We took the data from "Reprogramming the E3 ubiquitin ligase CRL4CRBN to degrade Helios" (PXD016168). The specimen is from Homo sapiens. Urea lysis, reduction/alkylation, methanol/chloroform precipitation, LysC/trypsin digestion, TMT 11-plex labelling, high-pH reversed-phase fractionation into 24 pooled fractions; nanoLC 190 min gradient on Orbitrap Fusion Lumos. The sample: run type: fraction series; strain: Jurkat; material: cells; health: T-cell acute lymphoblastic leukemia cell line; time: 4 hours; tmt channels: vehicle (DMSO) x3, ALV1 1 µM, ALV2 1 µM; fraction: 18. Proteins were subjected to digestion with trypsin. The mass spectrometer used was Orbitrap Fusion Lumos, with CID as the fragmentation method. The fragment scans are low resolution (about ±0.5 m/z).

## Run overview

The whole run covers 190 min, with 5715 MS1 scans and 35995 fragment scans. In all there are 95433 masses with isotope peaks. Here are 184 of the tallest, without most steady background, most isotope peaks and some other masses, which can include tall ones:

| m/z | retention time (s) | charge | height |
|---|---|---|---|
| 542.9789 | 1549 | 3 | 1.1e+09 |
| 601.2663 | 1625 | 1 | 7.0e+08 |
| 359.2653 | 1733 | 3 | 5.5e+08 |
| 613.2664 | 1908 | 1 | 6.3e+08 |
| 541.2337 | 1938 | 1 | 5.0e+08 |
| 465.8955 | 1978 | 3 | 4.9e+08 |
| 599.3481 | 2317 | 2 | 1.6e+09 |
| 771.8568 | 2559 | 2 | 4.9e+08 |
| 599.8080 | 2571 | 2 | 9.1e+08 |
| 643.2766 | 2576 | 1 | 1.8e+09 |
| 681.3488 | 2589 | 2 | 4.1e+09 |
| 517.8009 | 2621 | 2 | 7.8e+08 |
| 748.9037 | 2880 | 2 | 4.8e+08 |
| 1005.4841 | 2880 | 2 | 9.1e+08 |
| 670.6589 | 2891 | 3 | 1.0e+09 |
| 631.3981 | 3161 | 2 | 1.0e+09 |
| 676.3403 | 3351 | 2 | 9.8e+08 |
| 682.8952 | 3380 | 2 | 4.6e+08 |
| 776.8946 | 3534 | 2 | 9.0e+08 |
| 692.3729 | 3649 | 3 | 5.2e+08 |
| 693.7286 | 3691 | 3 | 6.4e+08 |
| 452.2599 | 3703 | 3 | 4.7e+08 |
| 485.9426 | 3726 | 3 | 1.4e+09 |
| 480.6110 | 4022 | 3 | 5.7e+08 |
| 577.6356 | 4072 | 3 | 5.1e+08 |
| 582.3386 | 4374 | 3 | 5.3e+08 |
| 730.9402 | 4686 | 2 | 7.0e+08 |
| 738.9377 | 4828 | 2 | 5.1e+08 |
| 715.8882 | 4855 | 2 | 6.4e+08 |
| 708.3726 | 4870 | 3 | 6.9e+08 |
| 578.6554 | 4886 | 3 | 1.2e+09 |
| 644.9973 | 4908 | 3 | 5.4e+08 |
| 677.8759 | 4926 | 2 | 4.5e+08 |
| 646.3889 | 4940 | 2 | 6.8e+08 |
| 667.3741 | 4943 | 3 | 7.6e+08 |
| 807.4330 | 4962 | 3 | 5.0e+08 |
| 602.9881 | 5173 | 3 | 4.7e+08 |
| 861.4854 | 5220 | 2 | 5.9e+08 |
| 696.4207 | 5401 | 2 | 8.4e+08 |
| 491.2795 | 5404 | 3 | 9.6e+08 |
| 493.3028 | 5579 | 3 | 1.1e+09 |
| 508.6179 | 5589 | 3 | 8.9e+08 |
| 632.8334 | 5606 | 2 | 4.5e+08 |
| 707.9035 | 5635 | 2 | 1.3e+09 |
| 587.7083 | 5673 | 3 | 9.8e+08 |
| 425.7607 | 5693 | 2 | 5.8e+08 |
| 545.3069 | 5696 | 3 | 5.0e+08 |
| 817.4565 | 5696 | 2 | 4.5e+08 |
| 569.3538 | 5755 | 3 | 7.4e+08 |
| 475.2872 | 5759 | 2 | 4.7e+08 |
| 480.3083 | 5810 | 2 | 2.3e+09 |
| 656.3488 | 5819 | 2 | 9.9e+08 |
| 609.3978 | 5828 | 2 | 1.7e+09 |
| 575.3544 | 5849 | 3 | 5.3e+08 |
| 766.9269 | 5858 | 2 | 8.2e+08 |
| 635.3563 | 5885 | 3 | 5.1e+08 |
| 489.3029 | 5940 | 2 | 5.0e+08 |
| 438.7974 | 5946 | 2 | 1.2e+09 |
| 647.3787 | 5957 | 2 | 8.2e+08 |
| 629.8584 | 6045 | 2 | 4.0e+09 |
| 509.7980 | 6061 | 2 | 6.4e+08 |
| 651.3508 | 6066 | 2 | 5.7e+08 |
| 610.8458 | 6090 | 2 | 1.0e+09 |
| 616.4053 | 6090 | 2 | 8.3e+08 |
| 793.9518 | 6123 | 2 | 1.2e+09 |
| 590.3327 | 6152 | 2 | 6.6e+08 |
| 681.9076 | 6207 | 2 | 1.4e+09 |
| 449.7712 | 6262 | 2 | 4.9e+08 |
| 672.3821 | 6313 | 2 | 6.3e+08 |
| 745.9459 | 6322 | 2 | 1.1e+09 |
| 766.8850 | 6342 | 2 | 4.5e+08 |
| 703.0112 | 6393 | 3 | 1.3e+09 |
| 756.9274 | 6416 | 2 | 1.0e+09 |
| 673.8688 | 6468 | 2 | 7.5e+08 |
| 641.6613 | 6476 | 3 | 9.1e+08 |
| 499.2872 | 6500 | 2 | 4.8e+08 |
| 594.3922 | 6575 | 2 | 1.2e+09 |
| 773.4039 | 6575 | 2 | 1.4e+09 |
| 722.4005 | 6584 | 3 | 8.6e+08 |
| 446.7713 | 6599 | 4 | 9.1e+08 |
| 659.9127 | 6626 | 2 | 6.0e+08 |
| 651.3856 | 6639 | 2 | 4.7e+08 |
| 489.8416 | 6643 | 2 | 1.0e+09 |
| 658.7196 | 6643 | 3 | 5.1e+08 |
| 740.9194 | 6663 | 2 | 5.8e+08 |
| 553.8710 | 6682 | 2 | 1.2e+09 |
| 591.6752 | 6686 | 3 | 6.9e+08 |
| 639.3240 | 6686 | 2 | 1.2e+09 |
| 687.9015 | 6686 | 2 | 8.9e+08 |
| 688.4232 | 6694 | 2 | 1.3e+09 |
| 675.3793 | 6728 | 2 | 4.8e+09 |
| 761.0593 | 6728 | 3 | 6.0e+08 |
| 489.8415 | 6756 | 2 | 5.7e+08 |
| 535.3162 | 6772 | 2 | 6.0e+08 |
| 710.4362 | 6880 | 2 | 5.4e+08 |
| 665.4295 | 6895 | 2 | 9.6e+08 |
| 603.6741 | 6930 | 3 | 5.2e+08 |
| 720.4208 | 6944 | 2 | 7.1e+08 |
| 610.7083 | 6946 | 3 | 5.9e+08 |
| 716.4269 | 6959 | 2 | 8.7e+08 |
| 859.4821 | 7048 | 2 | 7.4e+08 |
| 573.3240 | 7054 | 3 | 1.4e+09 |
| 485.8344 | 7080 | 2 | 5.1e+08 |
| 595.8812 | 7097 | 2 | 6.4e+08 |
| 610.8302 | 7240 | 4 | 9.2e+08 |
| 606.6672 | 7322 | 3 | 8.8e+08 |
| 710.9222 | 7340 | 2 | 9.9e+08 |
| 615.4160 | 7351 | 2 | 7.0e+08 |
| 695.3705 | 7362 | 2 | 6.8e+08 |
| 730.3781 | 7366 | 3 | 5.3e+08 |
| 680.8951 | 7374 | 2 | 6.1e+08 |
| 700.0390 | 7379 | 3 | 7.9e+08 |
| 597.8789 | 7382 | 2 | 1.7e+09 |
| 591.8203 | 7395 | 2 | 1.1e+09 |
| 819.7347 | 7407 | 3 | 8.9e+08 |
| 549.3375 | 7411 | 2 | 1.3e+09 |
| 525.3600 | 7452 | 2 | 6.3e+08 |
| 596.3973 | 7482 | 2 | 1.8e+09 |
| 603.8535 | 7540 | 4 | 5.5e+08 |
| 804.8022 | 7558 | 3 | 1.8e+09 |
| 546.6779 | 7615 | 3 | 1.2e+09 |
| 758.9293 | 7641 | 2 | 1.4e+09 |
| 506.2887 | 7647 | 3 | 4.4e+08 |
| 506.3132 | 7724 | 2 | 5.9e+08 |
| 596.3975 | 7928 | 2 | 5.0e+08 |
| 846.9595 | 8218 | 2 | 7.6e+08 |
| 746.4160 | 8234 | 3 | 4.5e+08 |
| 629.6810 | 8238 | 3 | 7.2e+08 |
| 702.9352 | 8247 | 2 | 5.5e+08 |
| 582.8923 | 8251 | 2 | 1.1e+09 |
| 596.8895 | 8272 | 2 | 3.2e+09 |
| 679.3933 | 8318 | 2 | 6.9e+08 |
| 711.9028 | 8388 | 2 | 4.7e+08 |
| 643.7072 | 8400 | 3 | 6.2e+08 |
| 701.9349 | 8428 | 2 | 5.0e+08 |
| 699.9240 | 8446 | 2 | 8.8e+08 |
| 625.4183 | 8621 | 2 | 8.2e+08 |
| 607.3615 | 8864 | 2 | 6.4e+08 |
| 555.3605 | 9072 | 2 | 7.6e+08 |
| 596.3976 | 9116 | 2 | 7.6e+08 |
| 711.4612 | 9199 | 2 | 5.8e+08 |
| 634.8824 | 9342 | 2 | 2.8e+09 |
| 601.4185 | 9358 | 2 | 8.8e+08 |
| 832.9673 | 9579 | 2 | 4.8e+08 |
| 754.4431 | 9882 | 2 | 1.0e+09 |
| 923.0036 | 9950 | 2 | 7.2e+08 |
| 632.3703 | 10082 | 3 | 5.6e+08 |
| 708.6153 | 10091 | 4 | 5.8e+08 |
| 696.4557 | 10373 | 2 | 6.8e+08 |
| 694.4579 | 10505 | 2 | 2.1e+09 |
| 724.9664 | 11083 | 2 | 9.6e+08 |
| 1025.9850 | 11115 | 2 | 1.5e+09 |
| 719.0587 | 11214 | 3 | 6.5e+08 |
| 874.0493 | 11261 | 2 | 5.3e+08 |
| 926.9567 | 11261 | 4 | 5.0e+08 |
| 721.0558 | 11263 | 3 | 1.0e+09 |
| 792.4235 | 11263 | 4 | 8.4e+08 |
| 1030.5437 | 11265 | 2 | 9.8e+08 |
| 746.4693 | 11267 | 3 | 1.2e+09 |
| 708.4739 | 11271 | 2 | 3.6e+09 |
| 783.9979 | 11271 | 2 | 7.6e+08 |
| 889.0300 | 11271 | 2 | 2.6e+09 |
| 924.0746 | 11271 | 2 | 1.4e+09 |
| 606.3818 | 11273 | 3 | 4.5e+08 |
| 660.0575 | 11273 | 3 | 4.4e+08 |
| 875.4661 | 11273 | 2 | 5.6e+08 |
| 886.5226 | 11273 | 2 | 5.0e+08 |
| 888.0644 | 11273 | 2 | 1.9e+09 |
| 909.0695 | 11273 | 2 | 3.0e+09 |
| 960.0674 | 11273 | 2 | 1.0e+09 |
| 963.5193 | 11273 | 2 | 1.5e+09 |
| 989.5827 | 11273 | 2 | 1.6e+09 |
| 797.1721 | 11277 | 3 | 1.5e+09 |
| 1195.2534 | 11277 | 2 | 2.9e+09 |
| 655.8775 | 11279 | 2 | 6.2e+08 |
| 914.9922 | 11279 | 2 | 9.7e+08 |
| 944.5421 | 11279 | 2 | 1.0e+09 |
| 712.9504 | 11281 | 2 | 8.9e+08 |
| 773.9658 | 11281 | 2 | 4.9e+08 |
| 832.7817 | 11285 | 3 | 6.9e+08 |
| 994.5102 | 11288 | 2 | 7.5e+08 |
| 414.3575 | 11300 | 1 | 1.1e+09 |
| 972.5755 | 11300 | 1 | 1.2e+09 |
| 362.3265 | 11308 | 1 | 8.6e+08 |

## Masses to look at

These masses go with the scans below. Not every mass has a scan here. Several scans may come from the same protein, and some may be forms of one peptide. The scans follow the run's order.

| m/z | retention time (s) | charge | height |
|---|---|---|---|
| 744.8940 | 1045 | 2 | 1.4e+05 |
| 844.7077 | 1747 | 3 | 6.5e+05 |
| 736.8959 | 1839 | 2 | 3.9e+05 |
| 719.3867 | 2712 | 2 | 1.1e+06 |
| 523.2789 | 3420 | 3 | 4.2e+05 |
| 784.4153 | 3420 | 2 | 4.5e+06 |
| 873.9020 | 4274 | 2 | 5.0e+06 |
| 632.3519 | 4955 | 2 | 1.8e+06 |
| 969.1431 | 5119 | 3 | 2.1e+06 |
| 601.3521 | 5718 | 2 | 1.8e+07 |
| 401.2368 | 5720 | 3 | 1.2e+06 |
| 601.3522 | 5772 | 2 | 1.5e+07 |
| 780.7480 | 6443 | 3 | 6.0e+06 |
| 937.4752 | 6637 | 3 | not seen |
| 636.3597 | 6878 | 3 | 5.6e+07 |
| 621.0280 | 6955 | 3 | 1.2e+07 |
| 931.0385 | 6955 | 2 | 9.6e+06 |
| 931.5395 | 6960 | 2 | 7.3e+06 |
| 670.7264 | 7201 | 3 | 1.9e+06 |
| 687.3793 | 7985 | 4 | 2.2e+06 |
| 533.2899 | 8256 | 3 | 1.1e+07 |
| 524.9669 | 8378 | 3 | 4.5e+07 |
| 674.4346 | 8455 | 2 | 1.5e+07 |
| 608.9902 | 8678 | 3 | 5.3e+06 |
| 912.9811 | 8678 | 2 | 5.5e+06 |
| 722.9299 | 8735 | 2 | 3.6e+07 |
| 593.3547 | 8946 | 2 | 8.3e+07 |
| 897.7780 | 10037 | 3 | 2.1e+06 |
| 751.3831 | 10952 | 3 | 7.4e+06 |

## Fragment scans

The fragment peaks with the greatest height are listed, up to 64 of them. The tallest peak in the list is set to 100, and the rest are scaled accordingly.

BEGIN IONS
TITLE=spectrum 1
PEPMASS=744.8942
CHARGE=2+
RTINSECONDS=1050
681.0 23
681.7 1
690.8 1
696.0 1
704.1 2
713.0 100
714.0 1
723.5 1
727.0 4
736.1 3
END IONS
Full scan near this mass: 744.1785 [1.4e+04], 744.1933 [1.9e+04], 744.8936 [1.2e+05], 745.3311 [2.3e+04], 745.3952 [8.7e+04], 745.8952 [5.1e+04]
Peak identities:
736.1 → precursor-H2O++
First choice: (tmt)-M(ox)SSM(ox)TSVQK(tmt) [weak, 60%]
Protein: ATP-dependent DNA helicase DDX31 (DDX31, Q9H8H2), if the peptide is right

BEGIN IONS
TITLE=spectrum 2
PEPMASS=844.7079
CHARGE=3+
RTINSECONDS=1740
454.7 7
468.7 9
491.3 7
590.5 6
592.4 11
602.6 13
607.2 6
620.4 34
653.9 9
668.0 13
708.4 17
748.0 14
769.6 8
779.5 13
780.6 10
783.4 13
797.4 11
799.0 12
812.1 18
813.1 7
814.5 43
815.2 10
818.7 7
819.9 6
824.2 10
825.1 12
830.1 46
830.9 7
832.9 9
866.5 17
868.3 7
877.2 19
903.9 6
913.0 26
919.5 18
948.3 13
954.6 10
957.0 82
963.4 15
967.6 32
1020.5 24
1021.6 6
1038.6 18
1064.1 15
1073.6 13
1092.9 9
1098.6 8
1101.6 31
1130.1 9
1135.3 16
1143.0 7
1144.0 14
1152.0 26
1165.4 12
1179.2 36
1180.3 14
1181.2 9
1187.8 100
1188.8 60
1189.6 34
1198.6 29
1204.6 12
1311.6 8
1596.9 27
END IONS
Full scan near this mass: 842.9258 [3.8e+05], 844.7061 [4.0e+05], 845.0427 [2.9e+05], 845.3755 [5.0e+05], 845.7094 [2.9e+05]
Peak identities:
957.0 → y17++
620.4 → b3
967.6 → y9
1101.6 → y19++
1198.6 → y11
1596.9 → y15
913.0 → b14++
1020.5 → b16++ or y10-H2O
877.2 → y16++
1038.6 → y10
919.5 → b5-NH3
866.5 → y8
708.4 → y6
1135.3 → b18-H2O++
1064.1 → b17++
963.4 → b15++
1144.0 → b18++
748.0 → b10++
779.5 → y7
1073.6 → b7-NH3
668.0 → b9++
783.4 → b11++
1204.6 → b8-NH3
825.1 → b12-H2O++
799.0 → y15++
592.4 → a3
954.6 → b15-H2O++
468.7 → b5++
1311.6 → y12
491.3 → b2
903.9 → b14-H2O++
607.2 → y5
First choice: (tmt)-TC(cam)EC(cam)RPGMIC(cam)ATSATNSC(cam)AR [very strong, 99%]
Protein: Tumor necrosis factor receptor superfamily member 8 (TNFRSF8, P28908)

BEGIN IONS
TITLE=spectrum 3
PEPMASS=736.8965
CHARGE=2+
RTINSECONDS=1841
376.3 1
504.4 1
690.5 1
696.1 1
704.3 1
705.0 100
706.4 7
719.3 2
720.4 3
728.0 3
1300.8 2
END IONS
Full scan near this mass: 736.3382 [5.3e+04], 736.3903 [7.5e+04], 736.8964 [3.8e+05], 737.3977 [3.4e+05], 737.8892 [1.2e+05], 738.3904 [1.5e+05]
Peak identities:
728.0 → precursor-H2O++
504.4 → y2
376.3 → y1
690.5 → y4
First choice: (tmt)-M(ox)SSMTSVQK(tmt) [weak, 60%]; else (tmt)-MSSM(ox)TSVQK(tmt) [very weak, 25%]
Too few site-determining ions to place the modification firmly.
Protein: ATP-dependent DNA helicase DDX31 (DDX31, Q9H8H2)

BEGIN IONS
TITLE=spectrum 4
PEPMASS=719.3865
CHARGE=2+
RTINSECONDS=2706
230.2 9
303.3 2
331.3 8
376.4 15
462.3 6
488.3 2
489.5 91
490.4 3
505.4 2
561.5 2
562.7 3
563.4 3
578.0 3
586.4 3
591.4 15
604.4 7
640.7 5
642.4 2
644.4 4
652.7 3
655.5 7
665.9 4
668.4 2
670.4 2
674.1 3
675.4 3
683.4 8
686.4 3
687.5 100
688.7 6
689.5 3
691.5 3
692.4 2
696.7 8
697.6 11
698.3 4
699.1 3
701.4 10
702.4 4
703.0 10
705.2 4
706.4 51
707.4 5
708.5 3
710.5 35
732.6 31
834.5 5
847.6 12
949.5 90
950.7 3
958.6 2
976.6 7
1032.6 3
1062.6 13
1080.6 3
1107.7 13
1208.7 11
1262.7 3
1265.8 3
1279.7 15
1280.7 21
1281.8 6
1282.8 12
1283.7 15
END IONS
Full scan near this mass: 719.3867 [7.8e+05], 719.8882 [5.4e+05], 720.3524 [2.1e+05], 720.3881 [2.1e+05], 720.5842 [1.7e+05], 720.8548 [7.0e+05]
Peak identities:
489.5 → y2
949.5 → b6
706.4 → b4
710.5 → precursor-H2O++
732.6 → y4
591.4 → b3
376.4 → y1
1062.6 → b7
1107.7 → y7
847.6 → y5
331.3 → b1
976.6 → y6
604.4 → y3
462.3 → b2
707.4 → b4 isotope
834.5 → b5
490.4 → y2 isotope
586.4 → y3-H2O
563.4 → a3
950.7 → b6 isotope
958.6 → y6-H2O
303.3 → a1
First choice: (tmt)-TMEDQDLK(tmt) [very strong, 99%]
Protein: General transcription factor IIH subunit 2-like protein (GTF2H2C, Q6P1K8) (or a close relative)

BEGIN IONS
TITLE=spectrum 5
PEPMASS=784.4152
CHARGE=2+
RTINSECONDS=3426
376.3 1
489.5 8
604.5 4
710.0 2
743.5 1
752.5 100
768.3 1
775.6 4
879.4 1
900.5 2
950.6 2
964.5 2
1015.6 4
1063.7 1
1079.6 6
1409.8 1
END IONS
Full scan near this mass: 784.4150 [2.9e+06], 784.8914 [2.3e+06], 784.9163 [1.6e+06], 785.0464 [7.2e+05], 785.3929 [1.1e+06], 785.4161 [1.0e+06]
Peak identities:
489.5 → y2
1079.6 → b7
604.5 → y3
775.6 → precursor-H2O++
964.5 → b6
950.6 → y6
376.3 → y1
First choice: (tmt)-M(ox)QLAC(cam)DDLK(tmt) [very strong, 99%]
Protein: Tetratricopeptide repeat protein 39C (TTC39C, Q8N584)

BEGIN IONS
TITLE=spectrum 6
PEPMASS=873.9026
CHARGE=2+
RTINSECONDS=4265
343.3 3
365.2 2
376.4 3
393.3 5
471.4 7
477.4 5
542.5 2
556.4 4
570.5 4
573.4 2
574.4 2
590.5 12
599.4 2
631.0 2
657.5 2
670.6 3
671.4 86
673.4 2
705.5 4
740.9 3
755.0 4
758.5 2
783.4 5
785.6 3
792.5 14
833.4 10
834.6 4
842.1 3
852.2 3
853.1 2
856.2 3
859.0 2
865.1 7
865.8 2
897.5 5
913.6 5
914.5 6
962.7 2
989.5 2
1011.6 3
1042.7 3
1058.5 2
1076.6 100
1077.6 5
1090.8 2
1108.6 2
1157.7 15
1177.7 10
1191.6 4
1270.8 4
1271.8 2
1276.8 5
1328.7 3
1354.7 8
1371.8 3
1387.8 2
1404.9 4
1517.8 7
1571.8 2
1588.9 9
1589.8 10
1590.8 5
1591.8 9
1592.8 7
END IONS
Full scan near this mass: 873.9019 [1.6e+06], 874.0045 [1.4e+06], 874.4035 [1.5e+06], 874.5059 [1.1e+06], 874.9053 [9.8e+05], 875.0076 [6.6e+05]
Peak identities:
1076.6 → y10
671.4 → b3
833.4 → y8
1354.7 → y12
865.1 → precursor-H2O++
914.5 → b5
1077.6 → y10 isotope
393.3 → b1
897.5 → b5-NH3
1191.6 → y11
834.6 → y8 isotope
1270.8 → b9-H2O
556.4 → b2
1011.6 → b6
1328.7 → b10-NH3
758.5 → b4
365.2 → a1
1108.6 → b8-NH3
1058.5 → y10-H2O
989.5 → y9
First choice: (tmt)-YYDSRPGGYGYGY [very strong, 99%]
Protein: RNA-binding protein 3 (RBM3, P98179)

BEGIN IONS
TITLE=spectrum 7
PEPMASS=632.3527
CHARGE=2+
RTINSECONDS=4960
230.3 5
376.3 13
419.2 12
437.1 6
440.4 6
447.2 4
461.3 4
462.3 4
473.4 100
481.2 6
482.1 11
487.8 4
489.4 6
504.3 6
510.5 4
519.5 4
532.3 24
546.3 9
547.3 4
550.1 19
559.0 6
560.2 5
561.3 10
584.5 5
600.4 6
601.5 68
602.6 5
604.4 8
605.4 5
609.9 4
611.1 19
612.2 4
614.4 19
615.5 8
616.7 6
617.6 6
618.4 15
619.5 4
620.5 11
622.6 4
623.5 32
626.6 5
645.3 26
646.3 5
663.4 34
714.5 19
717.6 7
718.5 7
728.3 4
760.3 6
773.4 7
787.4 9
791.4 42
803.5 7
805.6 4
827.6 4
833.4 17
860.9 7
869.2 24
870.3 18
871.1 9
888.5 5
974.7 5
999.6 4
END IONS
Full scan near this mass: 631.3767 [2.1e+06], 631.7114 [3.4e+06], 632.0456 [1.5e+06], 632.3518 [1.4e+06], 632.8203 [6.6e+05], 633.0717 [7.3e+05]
Peak identities:
473.4 → y2
601.5 → y3
791.4 → b6
663.4 → b5
623.5 → precursor-H2O++
645.3 → b5-H2O
532.3 → b4-H2O
714.5 → y4
376.3 → y1
419.2 → b3-H2O
773.4 → b6-H2O
437.1 → b3
646.3 → b5-H2O isotope
888.5 → b7
974.7 → y6
602.6 → y3 isotope
827.6 → y5
First choice: EC(cam)FLIQPK(tmt) [very strong, 99%]
Protein: Protein CMSS1 (CMSS1, Q9BQ75)

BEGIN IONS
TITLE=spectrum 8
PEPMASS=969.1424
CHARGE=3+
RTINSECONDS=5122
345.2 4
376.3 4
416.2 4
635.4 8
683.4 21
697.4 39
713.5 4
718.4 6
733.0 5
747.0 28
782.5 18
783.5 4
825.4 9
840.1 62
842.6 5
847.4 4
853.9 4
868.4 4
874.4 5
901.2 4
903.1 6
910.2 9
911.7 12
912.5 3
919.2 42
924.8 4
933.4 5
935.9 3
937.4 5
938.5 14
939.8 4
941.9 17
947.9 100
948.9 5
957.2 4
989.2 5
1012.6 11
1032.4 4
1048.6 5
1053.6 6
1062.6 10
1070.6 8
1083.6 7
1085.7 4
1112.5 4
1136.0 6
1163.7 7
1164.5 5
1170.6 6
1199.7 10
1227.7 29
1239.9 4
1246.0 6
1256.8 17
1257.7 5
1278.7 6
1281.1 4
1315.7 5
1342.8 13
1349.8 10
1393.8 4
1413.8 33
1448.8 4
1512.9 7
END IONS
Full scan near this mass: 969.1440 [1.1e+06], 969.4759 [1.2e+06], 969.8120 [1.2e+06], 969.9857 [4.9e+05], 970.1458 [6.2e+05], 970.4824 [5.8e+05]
Peak identities:
947.9 → b17++
840.1 → b14++
697.4 → b11++
1413.8 → y12
1227.7 → y10
747.0 → b12++
782.5 → y5
1256.8 → b10 or b23-H2O++
938.5 → b17-H2O++
1342.8 → y11
911.7 → y6 or b16++
1012.6 → y7
1062.6 → b19++
1199.7 → b9
825.4 → y14++
1070.6 → b8
635.4 → y4
1512.9 → y13
1083.6 → y8
1136.0 → b20++
1170.6 → y9
842.6 → b6
853.9 → y15++
1393.8 → b11
868.4 → b15++
376.3 → y1
345.2 → b1
1281.1 → y23++
783.5 → y5 isotope
713.5 → b5
416.2 → b2
First choice: (tmt)-DAPSLEEVEGHVADGSATEM(ox)GTTK(tmt) [very strong, 99%]
Protein: Condensin complex subunit 2 (NCAPH, Q15003)

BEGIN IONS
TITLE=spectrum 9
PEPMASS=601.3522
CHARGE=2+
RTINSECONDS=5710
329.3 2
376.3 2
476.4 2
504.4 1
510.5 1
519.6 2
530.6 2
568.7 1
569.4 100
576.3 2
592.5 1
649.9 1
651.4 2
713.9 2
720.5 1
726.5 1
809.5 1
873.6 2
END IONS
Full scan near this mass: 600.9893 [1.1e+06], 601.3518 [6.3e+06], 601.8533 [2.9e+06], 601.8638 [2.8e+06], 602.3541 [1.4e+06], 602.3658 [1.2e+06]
Peak identities:
873.6 → y7
720.5 → b4
First choice: (tmt)-VFPM(ox)PLPR [strong, 90%]
Protein: Condensin complex subunit 2 (NCAPH, Q15003)

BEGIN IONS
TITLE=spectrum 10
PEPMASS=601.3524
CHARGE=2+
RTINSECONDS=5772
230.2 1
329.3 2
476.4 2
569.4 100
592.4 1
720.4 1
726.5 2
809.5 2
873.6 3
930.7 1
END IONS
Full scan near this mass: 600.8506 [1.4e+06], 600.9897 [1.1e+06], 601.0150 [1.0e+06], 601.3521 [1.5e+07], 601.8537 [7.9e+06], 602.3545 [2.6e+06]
Peak identities:
873.6 → y7
329.3 → b1
476.4 → b2
726.5 → y6
720.4 → b4
930.7 → b6
First choice: (tmt)-VFPM(ox)PLPR [strong, 90%]
Protein: Condensin complex subunit 2 (NCAPH, Q15003)

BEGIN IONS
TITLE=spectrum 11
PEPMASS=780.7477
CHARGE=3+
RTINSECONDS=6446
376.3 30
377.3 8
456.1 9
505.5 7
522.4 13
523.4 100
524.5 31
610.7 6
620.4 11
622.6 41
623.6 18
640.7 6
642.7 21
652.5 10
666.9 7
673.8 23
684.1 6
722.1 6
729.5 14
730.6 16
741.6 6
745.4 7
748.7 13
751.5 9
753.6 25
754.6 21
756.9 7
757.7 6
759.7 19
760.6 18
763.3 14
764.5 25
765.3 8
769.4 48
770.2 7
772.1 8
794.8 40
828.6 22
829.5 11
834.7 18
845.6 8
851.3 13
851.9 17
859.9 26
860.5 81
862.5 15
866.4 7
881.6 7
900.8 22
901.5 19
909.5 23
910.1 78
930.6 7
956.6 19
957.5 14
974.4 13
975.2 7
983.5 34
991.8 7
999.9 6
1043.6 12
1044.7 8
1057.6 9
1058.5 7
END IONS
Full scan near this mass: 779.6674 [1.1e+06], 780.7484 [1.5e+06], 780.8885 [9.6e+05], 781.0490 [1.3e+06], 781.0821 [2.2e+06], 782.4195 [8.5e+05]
Peak identities:
523.4 → y2
622.6 → y3
794.8 → b13++
524.5 → y2 isotope
376.3 → y1
859.9 → b14++
753.6 → y4
673.8 → b11++
909.5 → b15++
828.6 → b6
956.6 → b7
623.6 → y3 isotope
730.6 → b12++
729.5 → b5
957.5 → b7 isotope
522.4 → b8++
1043.6 → b8
829.5 → b6 isotope
1044.7 → b8 isotope
756.9 → y11++
881.6 → y5
505.5 → y2-H2O
684.1 → y10-H2O++
First choice: (tmt)-VN(deam)GEVVQSSNTNQMVFK(tmt) [strong, 90%]
Protein: Oxaloacetate tautomerase FAHD2B, mitochondrial (FAHD2B, Q6P2I3)

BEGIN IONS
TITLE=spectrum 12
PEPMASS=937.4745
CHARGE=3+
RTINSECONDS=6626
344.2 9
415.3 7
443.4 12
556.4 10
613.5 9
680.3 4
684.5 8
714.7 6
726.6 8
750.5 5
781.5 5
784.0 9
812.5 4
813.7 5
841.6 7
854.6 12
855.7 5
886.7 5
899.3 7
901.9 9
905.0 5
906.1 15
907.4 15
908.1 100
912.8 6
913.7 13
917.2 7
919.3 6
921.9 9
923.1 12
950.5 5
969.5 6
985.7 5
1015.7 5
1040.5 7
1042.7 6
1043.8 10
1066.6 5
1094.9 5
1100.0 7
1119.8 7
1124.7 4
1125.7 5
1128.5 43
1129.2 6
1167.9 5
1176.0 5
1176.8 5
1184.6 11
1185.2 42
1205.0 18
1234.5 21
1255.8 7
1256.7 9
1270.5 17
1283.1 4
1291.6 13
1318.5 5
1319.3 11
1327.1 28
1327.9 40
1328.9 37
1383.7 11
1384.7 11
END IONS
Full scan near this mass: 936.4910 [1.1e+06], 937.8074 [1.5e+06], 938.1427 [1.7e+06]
Peak identities:
1128.5 → y22++
1234.5 → y24++
1205.0 → b22++
1270.5 → b23++
913.7 → y18++
443.4 → b2
854.6 → b6
1184.6 → y23++
1383.7 → y14
1384.7 → y14 isotope
556.4 → b3
921.9 → b16++
344.2 → b1
613.5 → b4
726.6 → b5
1255.8 → y12
415.3 → a2
1040.5 → y10
1042.7 → b8
969.5 → y9
1125.7 → b9-H2O
855.7 → b6 isotope
781.5 → y7
1015.7 → b18++
985.7 → b7
1094.9 → b20++
680.3 → y6
First choice: (tmt)-NVIGLQMGTNR(me)GASQAGMTGYGMPR [strong, 85%]
Protein: Transgelin-2 (TAGLN2, P37802)

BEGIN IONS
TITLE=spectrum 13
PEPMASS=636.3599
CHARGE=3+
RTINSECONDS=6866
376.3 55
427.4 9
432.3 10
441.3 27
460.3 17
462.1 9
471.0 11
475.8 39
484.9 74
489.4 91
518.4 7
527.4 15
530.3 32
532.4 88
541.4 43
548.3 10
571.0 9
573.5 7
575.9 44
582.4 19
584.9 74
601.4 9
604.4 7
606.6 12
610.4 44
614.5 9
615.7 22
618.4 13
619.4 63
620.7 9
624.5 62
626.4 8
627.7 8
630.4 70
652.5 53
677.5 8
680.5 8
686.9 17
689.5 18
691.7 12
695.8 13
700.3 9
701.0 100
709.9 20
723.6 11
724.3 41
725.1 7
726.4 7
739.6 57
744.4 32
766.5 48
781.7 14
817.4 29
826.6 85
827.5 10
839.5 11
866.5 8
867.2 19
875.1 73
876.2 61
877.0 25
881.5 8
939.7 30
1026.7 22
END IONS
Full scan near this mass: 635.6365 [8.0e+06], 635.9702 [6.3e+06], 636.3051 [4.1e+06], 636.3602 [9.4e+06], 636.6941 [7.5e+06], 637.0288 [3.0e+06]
Peak identities:
489.4 → y2
826.6 → y5
484.9 → b7++
584.9 → b9++
630.4 → precursor-H2O+++
739.6 → y4
376.3 → y1
652.5 → y3
766.5 → b12++
541.4 → b8++
530.3 → b3
744.4 → b5
939.7 → y6
441.3 → b6++
1026.7 → y7
709.9 → b11++
582.4 → y8++
689.5 → y10++
460.3 → y10+++
827.5 → y5 isotope
432.3 → b6-H2O++
881.5 → b6
680.5 → y10-H2O++
626.4 → b4-NH3
573.5 → y8-H2O++
726.4 → b5-H2O
First choice: (tmt)-ANDLTHSLSSYLK(tmt) [very strong, 99%]
Protein: Protein CMSS1 (CMSS1, Q9BQ75)

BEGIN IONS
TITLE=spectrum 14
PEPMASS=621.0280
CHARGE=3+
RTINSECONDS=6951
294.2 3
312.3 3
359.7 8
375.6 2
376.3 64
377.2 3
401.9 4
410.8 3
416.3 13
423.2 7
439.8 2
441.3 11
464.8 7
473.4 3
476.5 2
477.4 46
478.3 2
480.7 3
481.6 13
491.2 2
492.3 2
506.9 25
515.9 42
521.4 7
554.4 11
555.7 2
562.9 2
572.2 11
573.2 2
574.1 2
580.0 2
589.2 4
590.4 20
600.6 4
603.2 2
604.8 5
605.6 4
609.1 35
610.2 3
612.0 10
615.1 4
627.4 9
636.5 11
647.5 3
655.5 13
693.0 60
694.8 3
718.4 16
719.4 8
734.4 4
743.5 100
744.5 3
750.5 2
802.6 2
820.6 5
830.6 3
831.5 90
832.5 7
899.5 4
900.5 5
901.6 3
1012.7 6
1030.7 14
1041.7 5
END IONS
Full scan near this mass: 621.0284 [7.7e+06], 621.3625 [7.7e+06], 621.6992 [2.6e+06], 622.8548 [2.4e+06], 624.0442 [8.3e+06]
Peak identities:
743.5 → b12++
831.5 → b6
376.3 → y1
693.0 → b11++
477.4 → y2
515.9 → y7++
506.9 → y7-H2O++
590.4 → y3
718.4 → b5
1030.7 → y7
416.3 → b6++
572.2 → b9++ or y8++
636.5 → b10++
627.4 → b10-H2O++
359.7 → b5++
832.5 → b6 isotope
464.8 → b7++
521.4 → b8++
1041.7 → b8
820.6 → y5
734.4 → b12-H2O++
377.2 → y1 isotope
647.5 → b4
478.3 → y2 isotope
First choice: (tmt)-DSSQAIPITELTK(tmt) [very strong, 99%]
Protein: Zinc finger protein 8 (ZNF8, P17098)

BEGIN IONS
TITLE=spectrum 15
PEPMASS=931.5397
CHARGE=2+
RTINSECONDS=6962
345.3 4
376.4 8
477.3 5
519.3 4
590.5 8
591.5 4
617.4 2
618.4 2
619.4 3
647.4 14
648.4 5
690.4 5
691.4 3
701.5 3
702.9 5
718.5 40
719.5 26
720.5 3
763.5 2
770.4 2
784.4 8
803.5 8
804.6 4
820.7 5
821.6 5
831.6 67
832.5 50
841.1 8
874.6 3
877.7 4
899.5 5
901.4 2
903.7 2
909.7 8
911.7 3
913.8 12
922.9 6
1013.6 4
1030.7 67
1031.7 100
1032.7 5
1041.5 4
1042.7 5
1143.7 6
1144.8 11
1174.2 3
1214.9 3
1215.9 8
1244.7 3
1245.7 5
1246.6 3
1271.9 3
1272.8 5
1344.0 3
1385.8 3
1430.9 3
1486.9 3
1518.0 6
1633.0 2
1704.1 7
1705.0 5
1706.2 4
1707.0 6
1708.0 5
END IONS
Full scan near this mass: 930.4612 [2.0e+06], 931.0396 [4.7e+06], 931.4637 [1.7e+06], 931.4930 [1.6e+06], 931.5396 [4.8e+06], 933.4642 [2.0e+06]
Peak identities:
831.6 → b6
1030.7 → y7
718.5 → b5
647.4 → b4
590.5 → y3
376.4 → y1
1143.7 → y8
820.7 → y5
648.4 → b4 isotope
477.3 → y2
690.4 → a5
519.3 → b3
345.3 → b1
591.5 → y3 isotope
701.5 → b5-NH3
619.4 → a4
1214.9 → y9
1271.9 → b10
First choice: (tmt)-DSSQAIPITELTK(tmt) selected as M+1 [very strong, 99%]
Protein: Zinc finger protein 8 (ZNF8, P17098)

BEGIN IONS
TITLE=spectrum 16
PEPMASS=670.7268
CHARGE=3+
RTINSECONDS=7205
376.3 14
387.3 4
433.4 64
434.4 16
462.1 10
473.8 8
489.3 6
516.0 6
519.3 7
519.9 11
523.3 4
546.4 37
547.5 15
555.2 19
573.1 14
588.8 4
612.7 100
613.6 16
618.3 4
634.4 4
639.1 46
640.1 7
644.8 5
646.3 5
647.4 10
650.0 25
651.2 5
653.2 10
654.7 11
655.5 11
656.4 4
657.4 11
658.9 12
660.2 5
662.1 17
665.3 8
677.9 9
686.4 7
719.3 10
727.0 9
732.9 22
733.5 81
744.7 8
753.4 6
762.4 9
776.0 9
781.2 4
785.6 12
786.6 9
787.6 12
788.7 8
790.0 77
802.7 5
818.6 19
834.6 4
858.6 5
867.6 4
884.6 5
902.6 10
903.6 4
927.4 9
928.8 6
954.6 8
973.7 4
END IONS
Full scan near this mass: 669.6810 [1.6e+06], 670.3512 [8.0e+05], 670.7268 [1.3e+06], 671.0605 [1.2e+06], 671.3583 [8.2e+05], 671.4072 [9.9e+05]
Peak identities:
612.7 → b9++
433.4 → y2
546.4 → y3
732.9 → b11++
434.4 → y2 isotope
547.5 → y3 isotope
376.3 → y1
785.6 → b5
787.6 → y5
902.6 → y6
462.1 → b6++
719.3 → y11++
788.7 → y5 isotope
686.4 → b4
884.6 → y6-H2O
903.6 → y6 isotope
973.7 → y7
First choice: (tmt)-EITIVHDADLQIGK(tmt) [very strong, 99%]
Protein: Immunoglobulin-like domain-containing receptor 2 (ILDR2, Q71H61)

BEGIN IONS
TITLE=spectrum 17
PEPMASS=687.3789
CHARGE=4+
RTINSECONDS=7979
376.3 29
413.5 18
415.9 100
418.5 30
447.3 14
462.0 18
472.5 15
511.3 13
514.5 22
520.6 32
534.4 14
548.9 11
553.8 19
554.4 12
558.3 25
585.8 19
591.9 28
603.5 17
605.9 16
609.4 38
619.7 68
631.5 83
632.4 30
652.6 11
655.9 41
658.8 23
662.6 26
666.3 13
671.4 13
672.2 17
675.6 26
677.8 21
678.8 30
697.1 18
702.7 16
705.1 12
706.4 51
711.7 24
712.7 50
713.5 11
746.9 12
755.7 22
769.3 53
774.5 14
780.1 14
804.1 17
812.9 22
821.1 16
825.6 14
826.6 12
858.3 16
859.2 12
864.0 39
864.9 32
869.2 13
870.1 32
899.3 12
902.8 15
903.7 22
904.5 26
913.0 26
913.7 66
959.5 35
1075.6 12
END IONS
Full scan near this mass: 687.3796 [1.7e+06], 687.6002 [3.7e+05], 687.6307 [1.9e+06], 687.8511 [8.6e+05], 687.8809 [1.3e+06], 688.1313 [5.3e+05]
Peak identities:
415.9 → b3++
631.5 → y4
619.7 → b6++
769.3 → b8++
706.4 → b14+++
712.7 → b7++
632.4 → y4 isotope
376.3 → y1
662.6 → y11++
913.0 → b11++
755.7 → y12++
605.9 → y10++
821.1 → y13++
472.5 → b4++
902.8 → y14++
825.6 → y6
534.4 → y3
447.3 → y2
671.4 → y5-NH3
First choice: (tmt)-K(tmt)QDLYMWLSNSPHGPSAK(tmt) [very strong, 99%]
Protein: Ribosome biogenesis protein BRX1 homolog (BRIX1, Q8TDN6)

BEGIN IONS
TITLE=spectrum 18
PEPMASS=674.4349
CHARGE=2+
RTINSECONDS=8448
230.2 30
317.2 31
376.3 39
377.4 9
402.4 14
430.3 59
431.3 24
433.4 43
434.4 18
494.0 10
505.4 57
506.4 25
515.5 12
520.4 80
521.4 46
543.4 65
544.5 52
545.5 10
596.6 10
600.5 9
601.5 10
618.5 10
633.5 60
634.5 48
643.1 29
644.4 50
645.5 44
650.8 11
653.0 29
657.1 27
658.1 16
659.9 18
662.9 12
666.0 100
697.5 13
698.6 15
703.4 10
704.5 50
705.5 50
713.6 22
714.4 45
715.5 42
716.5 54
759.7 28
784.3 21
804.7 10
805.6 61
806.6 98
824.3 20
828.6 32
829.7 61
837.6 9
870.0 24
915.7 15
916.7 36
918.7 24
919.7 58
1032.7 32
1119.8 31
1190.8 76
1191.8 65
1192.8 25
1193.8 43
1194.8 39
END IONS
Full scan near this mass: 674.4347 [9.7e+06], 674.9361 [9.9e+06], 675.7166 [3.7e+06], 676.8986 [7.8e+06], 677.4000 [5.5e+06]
Peak identities:
520.4 → y3
543.4 → b3
805.6 → y6
633.5 → y4
430.3 → b2
644.4 → b4
704.5 → y5
433.4 → y2
376.3 → y1
828.6 → b6
317.2 → b1
431.3 → b2 isotope
918.7 → y7
915.7 → b7
402.4 → a2
697.5 → b5-H2O
515.5 → a3
377.4 → y1 isotope
First choice: (tmt)-SLLTALSGK(tmt) [very strong, 99%]
Protein: Condensin complex subunit 2 (NCAPH, Q15003)

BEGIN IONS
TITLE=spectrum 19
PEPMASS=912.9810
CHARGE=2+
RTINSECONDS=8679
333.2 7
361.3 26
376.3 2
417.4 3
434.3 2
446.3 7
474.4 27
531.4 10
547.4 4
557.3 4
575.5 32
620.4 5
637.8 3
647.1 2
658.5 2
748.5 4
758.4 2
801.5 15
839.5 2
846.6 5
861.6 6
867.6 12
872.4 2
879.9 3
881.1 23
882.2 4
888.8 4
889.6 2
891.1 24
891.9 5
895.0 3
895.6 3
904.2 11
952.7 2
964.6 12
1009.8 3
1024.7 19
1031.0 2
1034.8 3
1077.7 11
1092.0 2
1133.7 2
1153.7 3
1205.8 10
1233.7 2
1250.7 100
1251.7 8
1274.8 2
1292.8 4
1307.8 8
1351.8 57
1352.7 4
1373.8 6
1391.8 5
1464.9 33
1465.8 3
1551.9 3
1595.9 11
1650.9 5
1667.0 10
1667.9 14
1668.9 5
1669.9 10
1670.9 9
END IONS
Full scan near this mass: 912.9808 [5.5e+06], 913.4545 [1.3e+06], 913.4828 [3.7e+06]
Peak identities:
1250.7 → y10
1351.8 → y11
1464.9 → y12
575.5 → b3
474.4 → b2
361.3 → b1
1024.7 → y8
801.5 → b5
964.6 → b6
904.2 → precursor-H2O++
1077.7 → b7
1205.8 → b8
1251.7 → y10 isotope
333.2 → a1
446.3 → a2
861.6 → y7
1373.8 → b10-H2O
620.4 → y5
1391.8 → b10
1650.9 → b12
1292.8 → b9
748.5 → y6
557.3 → b3-H2O
1352.7 → y11 isotope
547.4 → a3
1465.8 → y12 isotope
1551.9 → b11
1153.7 → y9
417.4 → y3-NH3
1274.8 → b9-H2O
434.3 → y3
1233.7 → y10-NH3
First choice: (tmt)-MITPEYLQSVC(cam)VR [very strong, 99%]
Protein: LisH domain-containing protein ARMC9 (ARMC9, Q7Z3E5)

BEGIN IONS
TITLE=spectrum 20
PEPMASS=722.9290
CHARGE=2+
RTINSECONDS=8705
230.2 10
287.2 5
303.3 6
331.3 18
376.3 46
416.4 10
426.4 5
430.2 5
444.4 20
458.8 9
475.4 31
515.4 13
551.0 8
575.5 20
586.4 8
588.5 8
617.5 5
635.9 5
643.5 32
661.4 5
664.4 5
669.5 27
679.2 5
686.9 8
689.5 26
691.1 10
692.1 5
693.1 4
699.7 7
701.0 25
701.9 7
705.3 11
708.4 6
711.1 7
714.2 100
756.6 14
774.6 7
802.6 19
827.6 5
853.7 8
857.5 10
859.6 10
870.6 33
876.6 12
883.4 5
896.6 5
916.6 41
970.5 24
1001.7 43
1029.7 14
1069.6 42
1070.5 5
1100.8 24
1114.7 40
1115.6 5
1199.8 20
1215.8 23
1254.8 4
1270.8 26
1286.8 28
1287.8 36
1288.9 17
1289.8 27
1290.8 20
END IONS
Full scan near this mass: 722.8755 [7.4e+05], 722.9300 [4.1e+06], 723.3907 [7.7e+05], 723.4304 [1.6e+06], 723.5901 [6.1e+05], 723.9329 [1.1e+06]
Peak identities:
714.2 → precursor-H2O++
1001.7 → y10
916.6 → b7
1114.7 → y11
870.6 → y9
643.5 → y7
689.5 → b4
1270.8 → b11
1100.8 → b9
444.4 → b2
1199.8 → b10
575.5 → b3
802.6 → b5
331.3 → b1
756.6 → y8
1029.7 → b8
416.4 → y4 or a2
859.6 → b6
853.7 → y9-NH3
586.4 → y6
774.6 → a5
303.3 → a1
426.4 → b2-H2O
661.4 → a4
1115.6 → y11 isotope
First choice: (tmt)-TLMNLGGLAVAR [very strong, 99%]
Protein: Transgelin-2 (TAGLN2, P37802)

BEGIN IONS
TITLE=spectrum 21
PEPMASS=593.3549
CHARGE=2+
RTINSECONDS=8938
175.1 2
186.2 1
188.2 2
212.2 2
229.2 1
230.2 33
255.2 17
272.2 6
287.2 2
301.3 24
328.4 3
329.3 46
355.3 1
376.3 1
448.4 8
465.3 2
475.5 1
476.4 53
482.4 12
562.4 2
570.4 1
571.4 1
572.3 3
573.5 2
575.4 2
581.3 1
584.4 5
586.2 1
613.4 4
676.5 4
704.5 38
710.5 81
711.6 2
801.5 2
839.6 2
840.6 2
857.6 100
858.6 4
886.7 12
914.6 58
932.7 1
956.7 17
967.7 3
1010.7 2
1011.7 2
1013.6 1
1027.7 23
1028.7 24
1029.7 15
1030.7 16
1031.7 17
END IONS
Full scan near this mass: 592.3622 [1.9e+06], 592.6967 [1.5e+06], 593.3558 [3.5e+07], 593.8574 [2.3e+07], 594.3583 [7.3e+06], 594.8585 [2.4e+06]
Relative to scan 10, this peptide measures about 15.99 Da lighter. Recurring here: that scan's b1 and b2. Shifted by that mass: scan 10's b4 to 704.5, b6 to 914.6, y6 to 710.5, y7 to 857.6.
Peak identities:
857.6 → y7
710.5 → y6
914.6 → b6
476.4 → b2
329.3 → b1
704.5 → b4
301.3 → a1
255.2 → y2-NH3
886.7 → a6
482.4 → y4
448.4 → a2
272.2 → y2
584.4 → precursor-H2O++
858.6 → y7 isotope
676.5 → a4
613.4 → y5
1011.7 → b7
465.3 → y4-NH3
573.5 → b3
801.5 → b5
711.6 → y6 isotope
First choice: (tmt)-VFPMPLPR [very strong, 99%]
Protein: Condensin complex subunit 2 (NCAPH, Q15003)

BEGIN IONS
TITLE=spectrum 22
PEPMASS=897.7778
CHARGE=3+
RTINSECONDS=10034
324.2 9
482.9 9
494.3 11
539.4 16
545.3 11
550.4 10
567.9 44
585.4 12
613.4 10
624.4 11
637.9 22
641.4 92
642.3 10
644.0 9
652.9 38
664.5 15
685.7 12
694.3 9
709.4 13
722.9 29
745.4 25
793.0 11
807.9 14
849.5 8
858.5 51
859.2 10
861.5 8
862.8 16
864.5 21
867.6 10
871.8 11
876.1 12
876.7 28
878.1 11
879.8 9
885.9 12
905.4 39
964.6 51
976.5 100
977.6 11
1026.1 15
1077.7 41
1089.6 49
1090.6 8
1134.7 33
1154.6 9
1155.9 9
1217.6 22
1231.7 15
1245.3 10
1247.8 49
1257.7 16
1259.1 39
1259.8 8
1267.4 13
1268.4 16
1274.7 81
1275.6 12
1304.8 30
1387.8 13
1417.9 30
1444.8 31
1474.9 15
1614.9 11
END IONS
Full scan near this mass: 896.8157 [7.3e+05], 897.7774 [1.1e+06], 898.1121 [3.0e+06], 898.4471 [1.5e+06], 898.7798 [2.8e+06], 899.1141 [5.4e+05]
Peak identities:
976.5 → y7
641.4 → b4
1274.7 → y10
964.6 → b7
858.5 → b15++
1247.8 → b10
1089.6 → y8
567.9 → b9++
1077.7 → b8
1259.1 → b21++
905.4 → y6
652.9 → b11++
1134.7 → b9
1444.8 → y12
1304.8 → b11
1417.9 → b12
722.9 → y12++
745.4 → y5
1217.6 → y9
637.9 → y10++
864.5 → y15++
539.4 → b8++ or y14+++
1257.7 → y10-NH3
1474.9 → b13
1026.1 → y18++
807.9 → y14++
709.4 → b12++
1387.8 → y11
585.4 → y4
1275.6 → y10 isotope
793.0 → b14-H2O++
545.3 → y8++
1614.9 → y14
613.4 → a4
642.3 → b4 isotope
694.3 → y11++
644.0 → b11-H2O++
1154.6 → y20++
1090.6 → y8 isotope
849.5 → b15-H2O++
First choice: (tmt)-PGPC(cam)PPELGLGLGQLAC(cam)C(cam)C(cam)LHR [very strong, 99%]
Protein: Interleukin-1 receptor-associated kinase 1 (IRAK1, P51617)

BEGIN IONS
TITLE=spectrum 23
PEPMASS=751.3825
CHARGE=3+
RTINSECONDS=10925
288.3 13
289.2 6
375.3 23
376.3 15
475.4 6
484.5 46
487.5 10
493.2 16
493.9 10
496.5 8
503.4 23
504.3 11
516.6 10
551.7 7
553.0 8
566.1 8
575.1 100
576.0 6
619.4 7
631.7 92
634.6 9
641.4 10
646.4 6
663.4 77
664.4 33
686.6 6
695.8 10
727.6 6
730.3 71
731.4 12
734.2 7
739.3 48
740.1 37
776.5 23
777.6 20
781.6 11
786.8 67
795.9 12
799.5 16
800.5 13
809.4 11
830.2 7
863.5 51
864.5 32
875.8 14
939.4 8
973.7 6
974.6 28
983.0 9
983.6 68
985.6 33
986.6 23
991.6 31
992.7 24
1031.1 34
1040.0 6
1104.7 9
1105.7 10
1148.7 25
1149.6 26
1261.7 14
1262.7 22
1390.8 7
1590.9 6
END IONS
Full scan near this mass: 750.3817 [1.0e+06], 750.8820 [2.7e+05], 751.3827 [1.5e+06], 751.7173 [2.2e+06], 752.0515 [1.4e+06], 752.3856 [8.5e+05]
Peak identities:
575.1 → b8++
631.7 → b9++
663.4 → y5
730.3 → b11-H2O++
863.5 → y7
739.3 → b11++
484.5 → a3
664.4 → y5 isotope
985.6 → b7
864.5 → y7 isotope
991.6 → y8
1148.7 → b8
992.7 → y8 isotope
986.6 → b7 isotope
776.5 → y6
375.3 → y3
503.4 → y4
799.5 → b6
1261.7 → b9
875.8 → b13++
288.3 → y2
795.9 → b12++
781.6 → b6-H2O
487.5 → y8-H2O++
641.4 → b4
695.8 → b10++
634.6 → y10++
1104.7 → y9
983.0 → b15++
553.0 → y9++
566.1 → b8-H2O++
939.4 → b14++
496.5 → y8++
646.4 → y5-NH3
686.6 → b10-H2O++
727.6 → y11++
First choice: (tmt)-NPAEGTWYIQSLC(cam)QSLR [very strong, 99%]
Protein: Caspase-8 (CASP8, Q14790)

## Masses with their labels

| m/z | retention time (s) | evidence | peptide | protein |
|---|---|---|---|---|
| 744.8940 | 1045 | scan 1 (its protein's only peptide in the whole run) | (tmt)-M(ox)SSM(ox)TSVQK(tmt) (uncertain) | DDX31, if the peptide is right (rests on one peptide) |
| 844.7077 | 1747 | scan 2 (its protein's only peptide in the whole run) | (tmt)-TC(cam)EC(cam)RPGMIC(cam)ATSATNSC(cam)AR | TNFRSF8 (rests on one peptide) |
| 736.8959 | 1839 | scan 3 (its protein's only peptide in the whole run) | (tmt)-M(ox)SSMTSVQK(tmt) (site uncertain) | DDX31 (rests on one peptide) |
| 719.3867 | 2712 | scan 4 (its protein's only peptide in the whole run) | (tmt)-TMEDQDLK(tmt) | GTF2H2C (or a close relative) (rests on one peptide) |
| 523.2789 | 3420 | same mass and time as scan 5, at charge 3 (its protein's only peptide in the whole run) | (tmt)-M(ox)QLAC(cam)DDLK(tmt) | TTC39C (rests on one peptide) |
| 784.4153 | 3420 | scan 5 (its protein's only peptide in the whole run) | (tmt)-M(ox)QLAC(cam)DDLK(tmt) | TTC39C (rests on one peptide) |
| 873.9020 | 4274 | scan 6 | (tmt)-YYDSRPGGYGYGY | RBM3 |
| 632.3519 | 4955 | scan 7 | EC(cam)FLIQPK(tmt) | CMSS1 |
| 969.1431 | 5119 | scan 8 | (tmt)-DAPSLEEVEGHVADGSATEM(ox)GTTK(tmt) | NCAPH |
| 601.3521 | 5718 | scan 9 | (tmt)-VFPM(ox)PLPR | NCAPH |
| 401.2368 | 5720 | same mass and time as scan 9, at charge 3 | (tmt)-VFPM(ox)PLPR | NCAPH |
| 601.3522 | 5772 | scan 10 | (tmt)-VFPM(ox)PLPR | NCAPH |
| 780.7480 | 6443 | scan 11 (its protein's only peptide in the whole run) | (tmt)-VN(deam)GEVVQSSNTNQMVFK(tmt) | FAHD2B (rests on one peptide) |
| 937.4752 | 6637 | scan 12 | (tmt)-NVIGLQMGTNR(me)GASQAGMTGYGMPR | TAGLN2 |
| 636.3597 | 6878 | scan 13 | (tmt)-ANDLTHSLSSYLK(tmt) | CMSS1 |
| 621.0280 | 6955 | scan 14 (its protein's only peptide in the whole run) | (tmt)-DSSQAIPITELTK(tmt) | ZNF8 (rests on one peptide) |
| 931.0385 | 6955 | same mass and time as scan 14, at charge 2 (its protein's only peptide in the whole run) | (tmt)-DSSQAIPITELTK(tmt) | ZNF8 (rests on one peptide) |
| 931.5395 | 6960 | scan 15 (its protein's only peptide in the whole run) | (tmt)-DSSQAIPITELTK(tmt) selected as M+1 | ZNF8 (rests on one peptide) |
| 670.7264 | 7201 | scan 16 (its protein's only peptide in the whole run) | (tmt)-EITIVHDADLQIGK(tmt) | ILDR2 (rests on one peptide) |
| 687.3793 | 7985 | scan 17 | (tmt)-K(tmt)QDLYMWLSNSPHGPSAK(tmt) | BRIX1 |
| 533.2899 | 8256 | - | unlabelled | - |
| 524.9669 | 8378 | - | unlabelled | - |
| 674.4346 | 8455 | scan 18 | (tmt)-SLLTALSGK(tmt) | NCAPH |
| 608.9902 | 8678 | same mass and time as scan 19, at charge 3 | (tmt)-MITPEYLQSVC(cam)VR | ARMC9 |
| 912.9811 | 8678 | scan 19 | (tmt)-MITPEYLQSVC(cam)VR | ARMC9 |
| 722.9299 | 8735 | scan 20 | (tmt)-TLMNLGGLAVAR | TAGLN2 |
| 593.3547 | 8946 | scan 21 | (tmt)-VFPMPLPR | NCAPH |
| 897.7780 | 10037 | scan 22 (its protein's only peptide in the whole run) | (tmt)-PGPC(cam)PPELGLGLGQLAC(cam)C(cam)C(cam)LHR | IRAK1 (rests on one peptide) |
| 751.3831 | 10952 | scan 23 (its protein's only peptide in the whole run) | (tmt)-NPAEGTWYIQSLC(cam)QSLR | CASP8 (rests on one peptide) |

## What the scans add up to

- Scans 7 and 13: 2 peptides of Protein CMSS1 (CMSS1, Q9BQ75). These scans cover residues 54-61 and 125-137 of its 279 residues.
- Scans 8, 9, 10, 18 and 21: 3 peptides of Condensin complex subunit 2 (NCAPH, Q15003). These scans cover residues 33-40, 186-209 and 653-661 of its 741 residues.
- Scans 12 and 20: 2 peptides of Transgelin-2 (TAGLN2, P37802). These scans cover residues 128-139 and 172-196 of its 199 residues.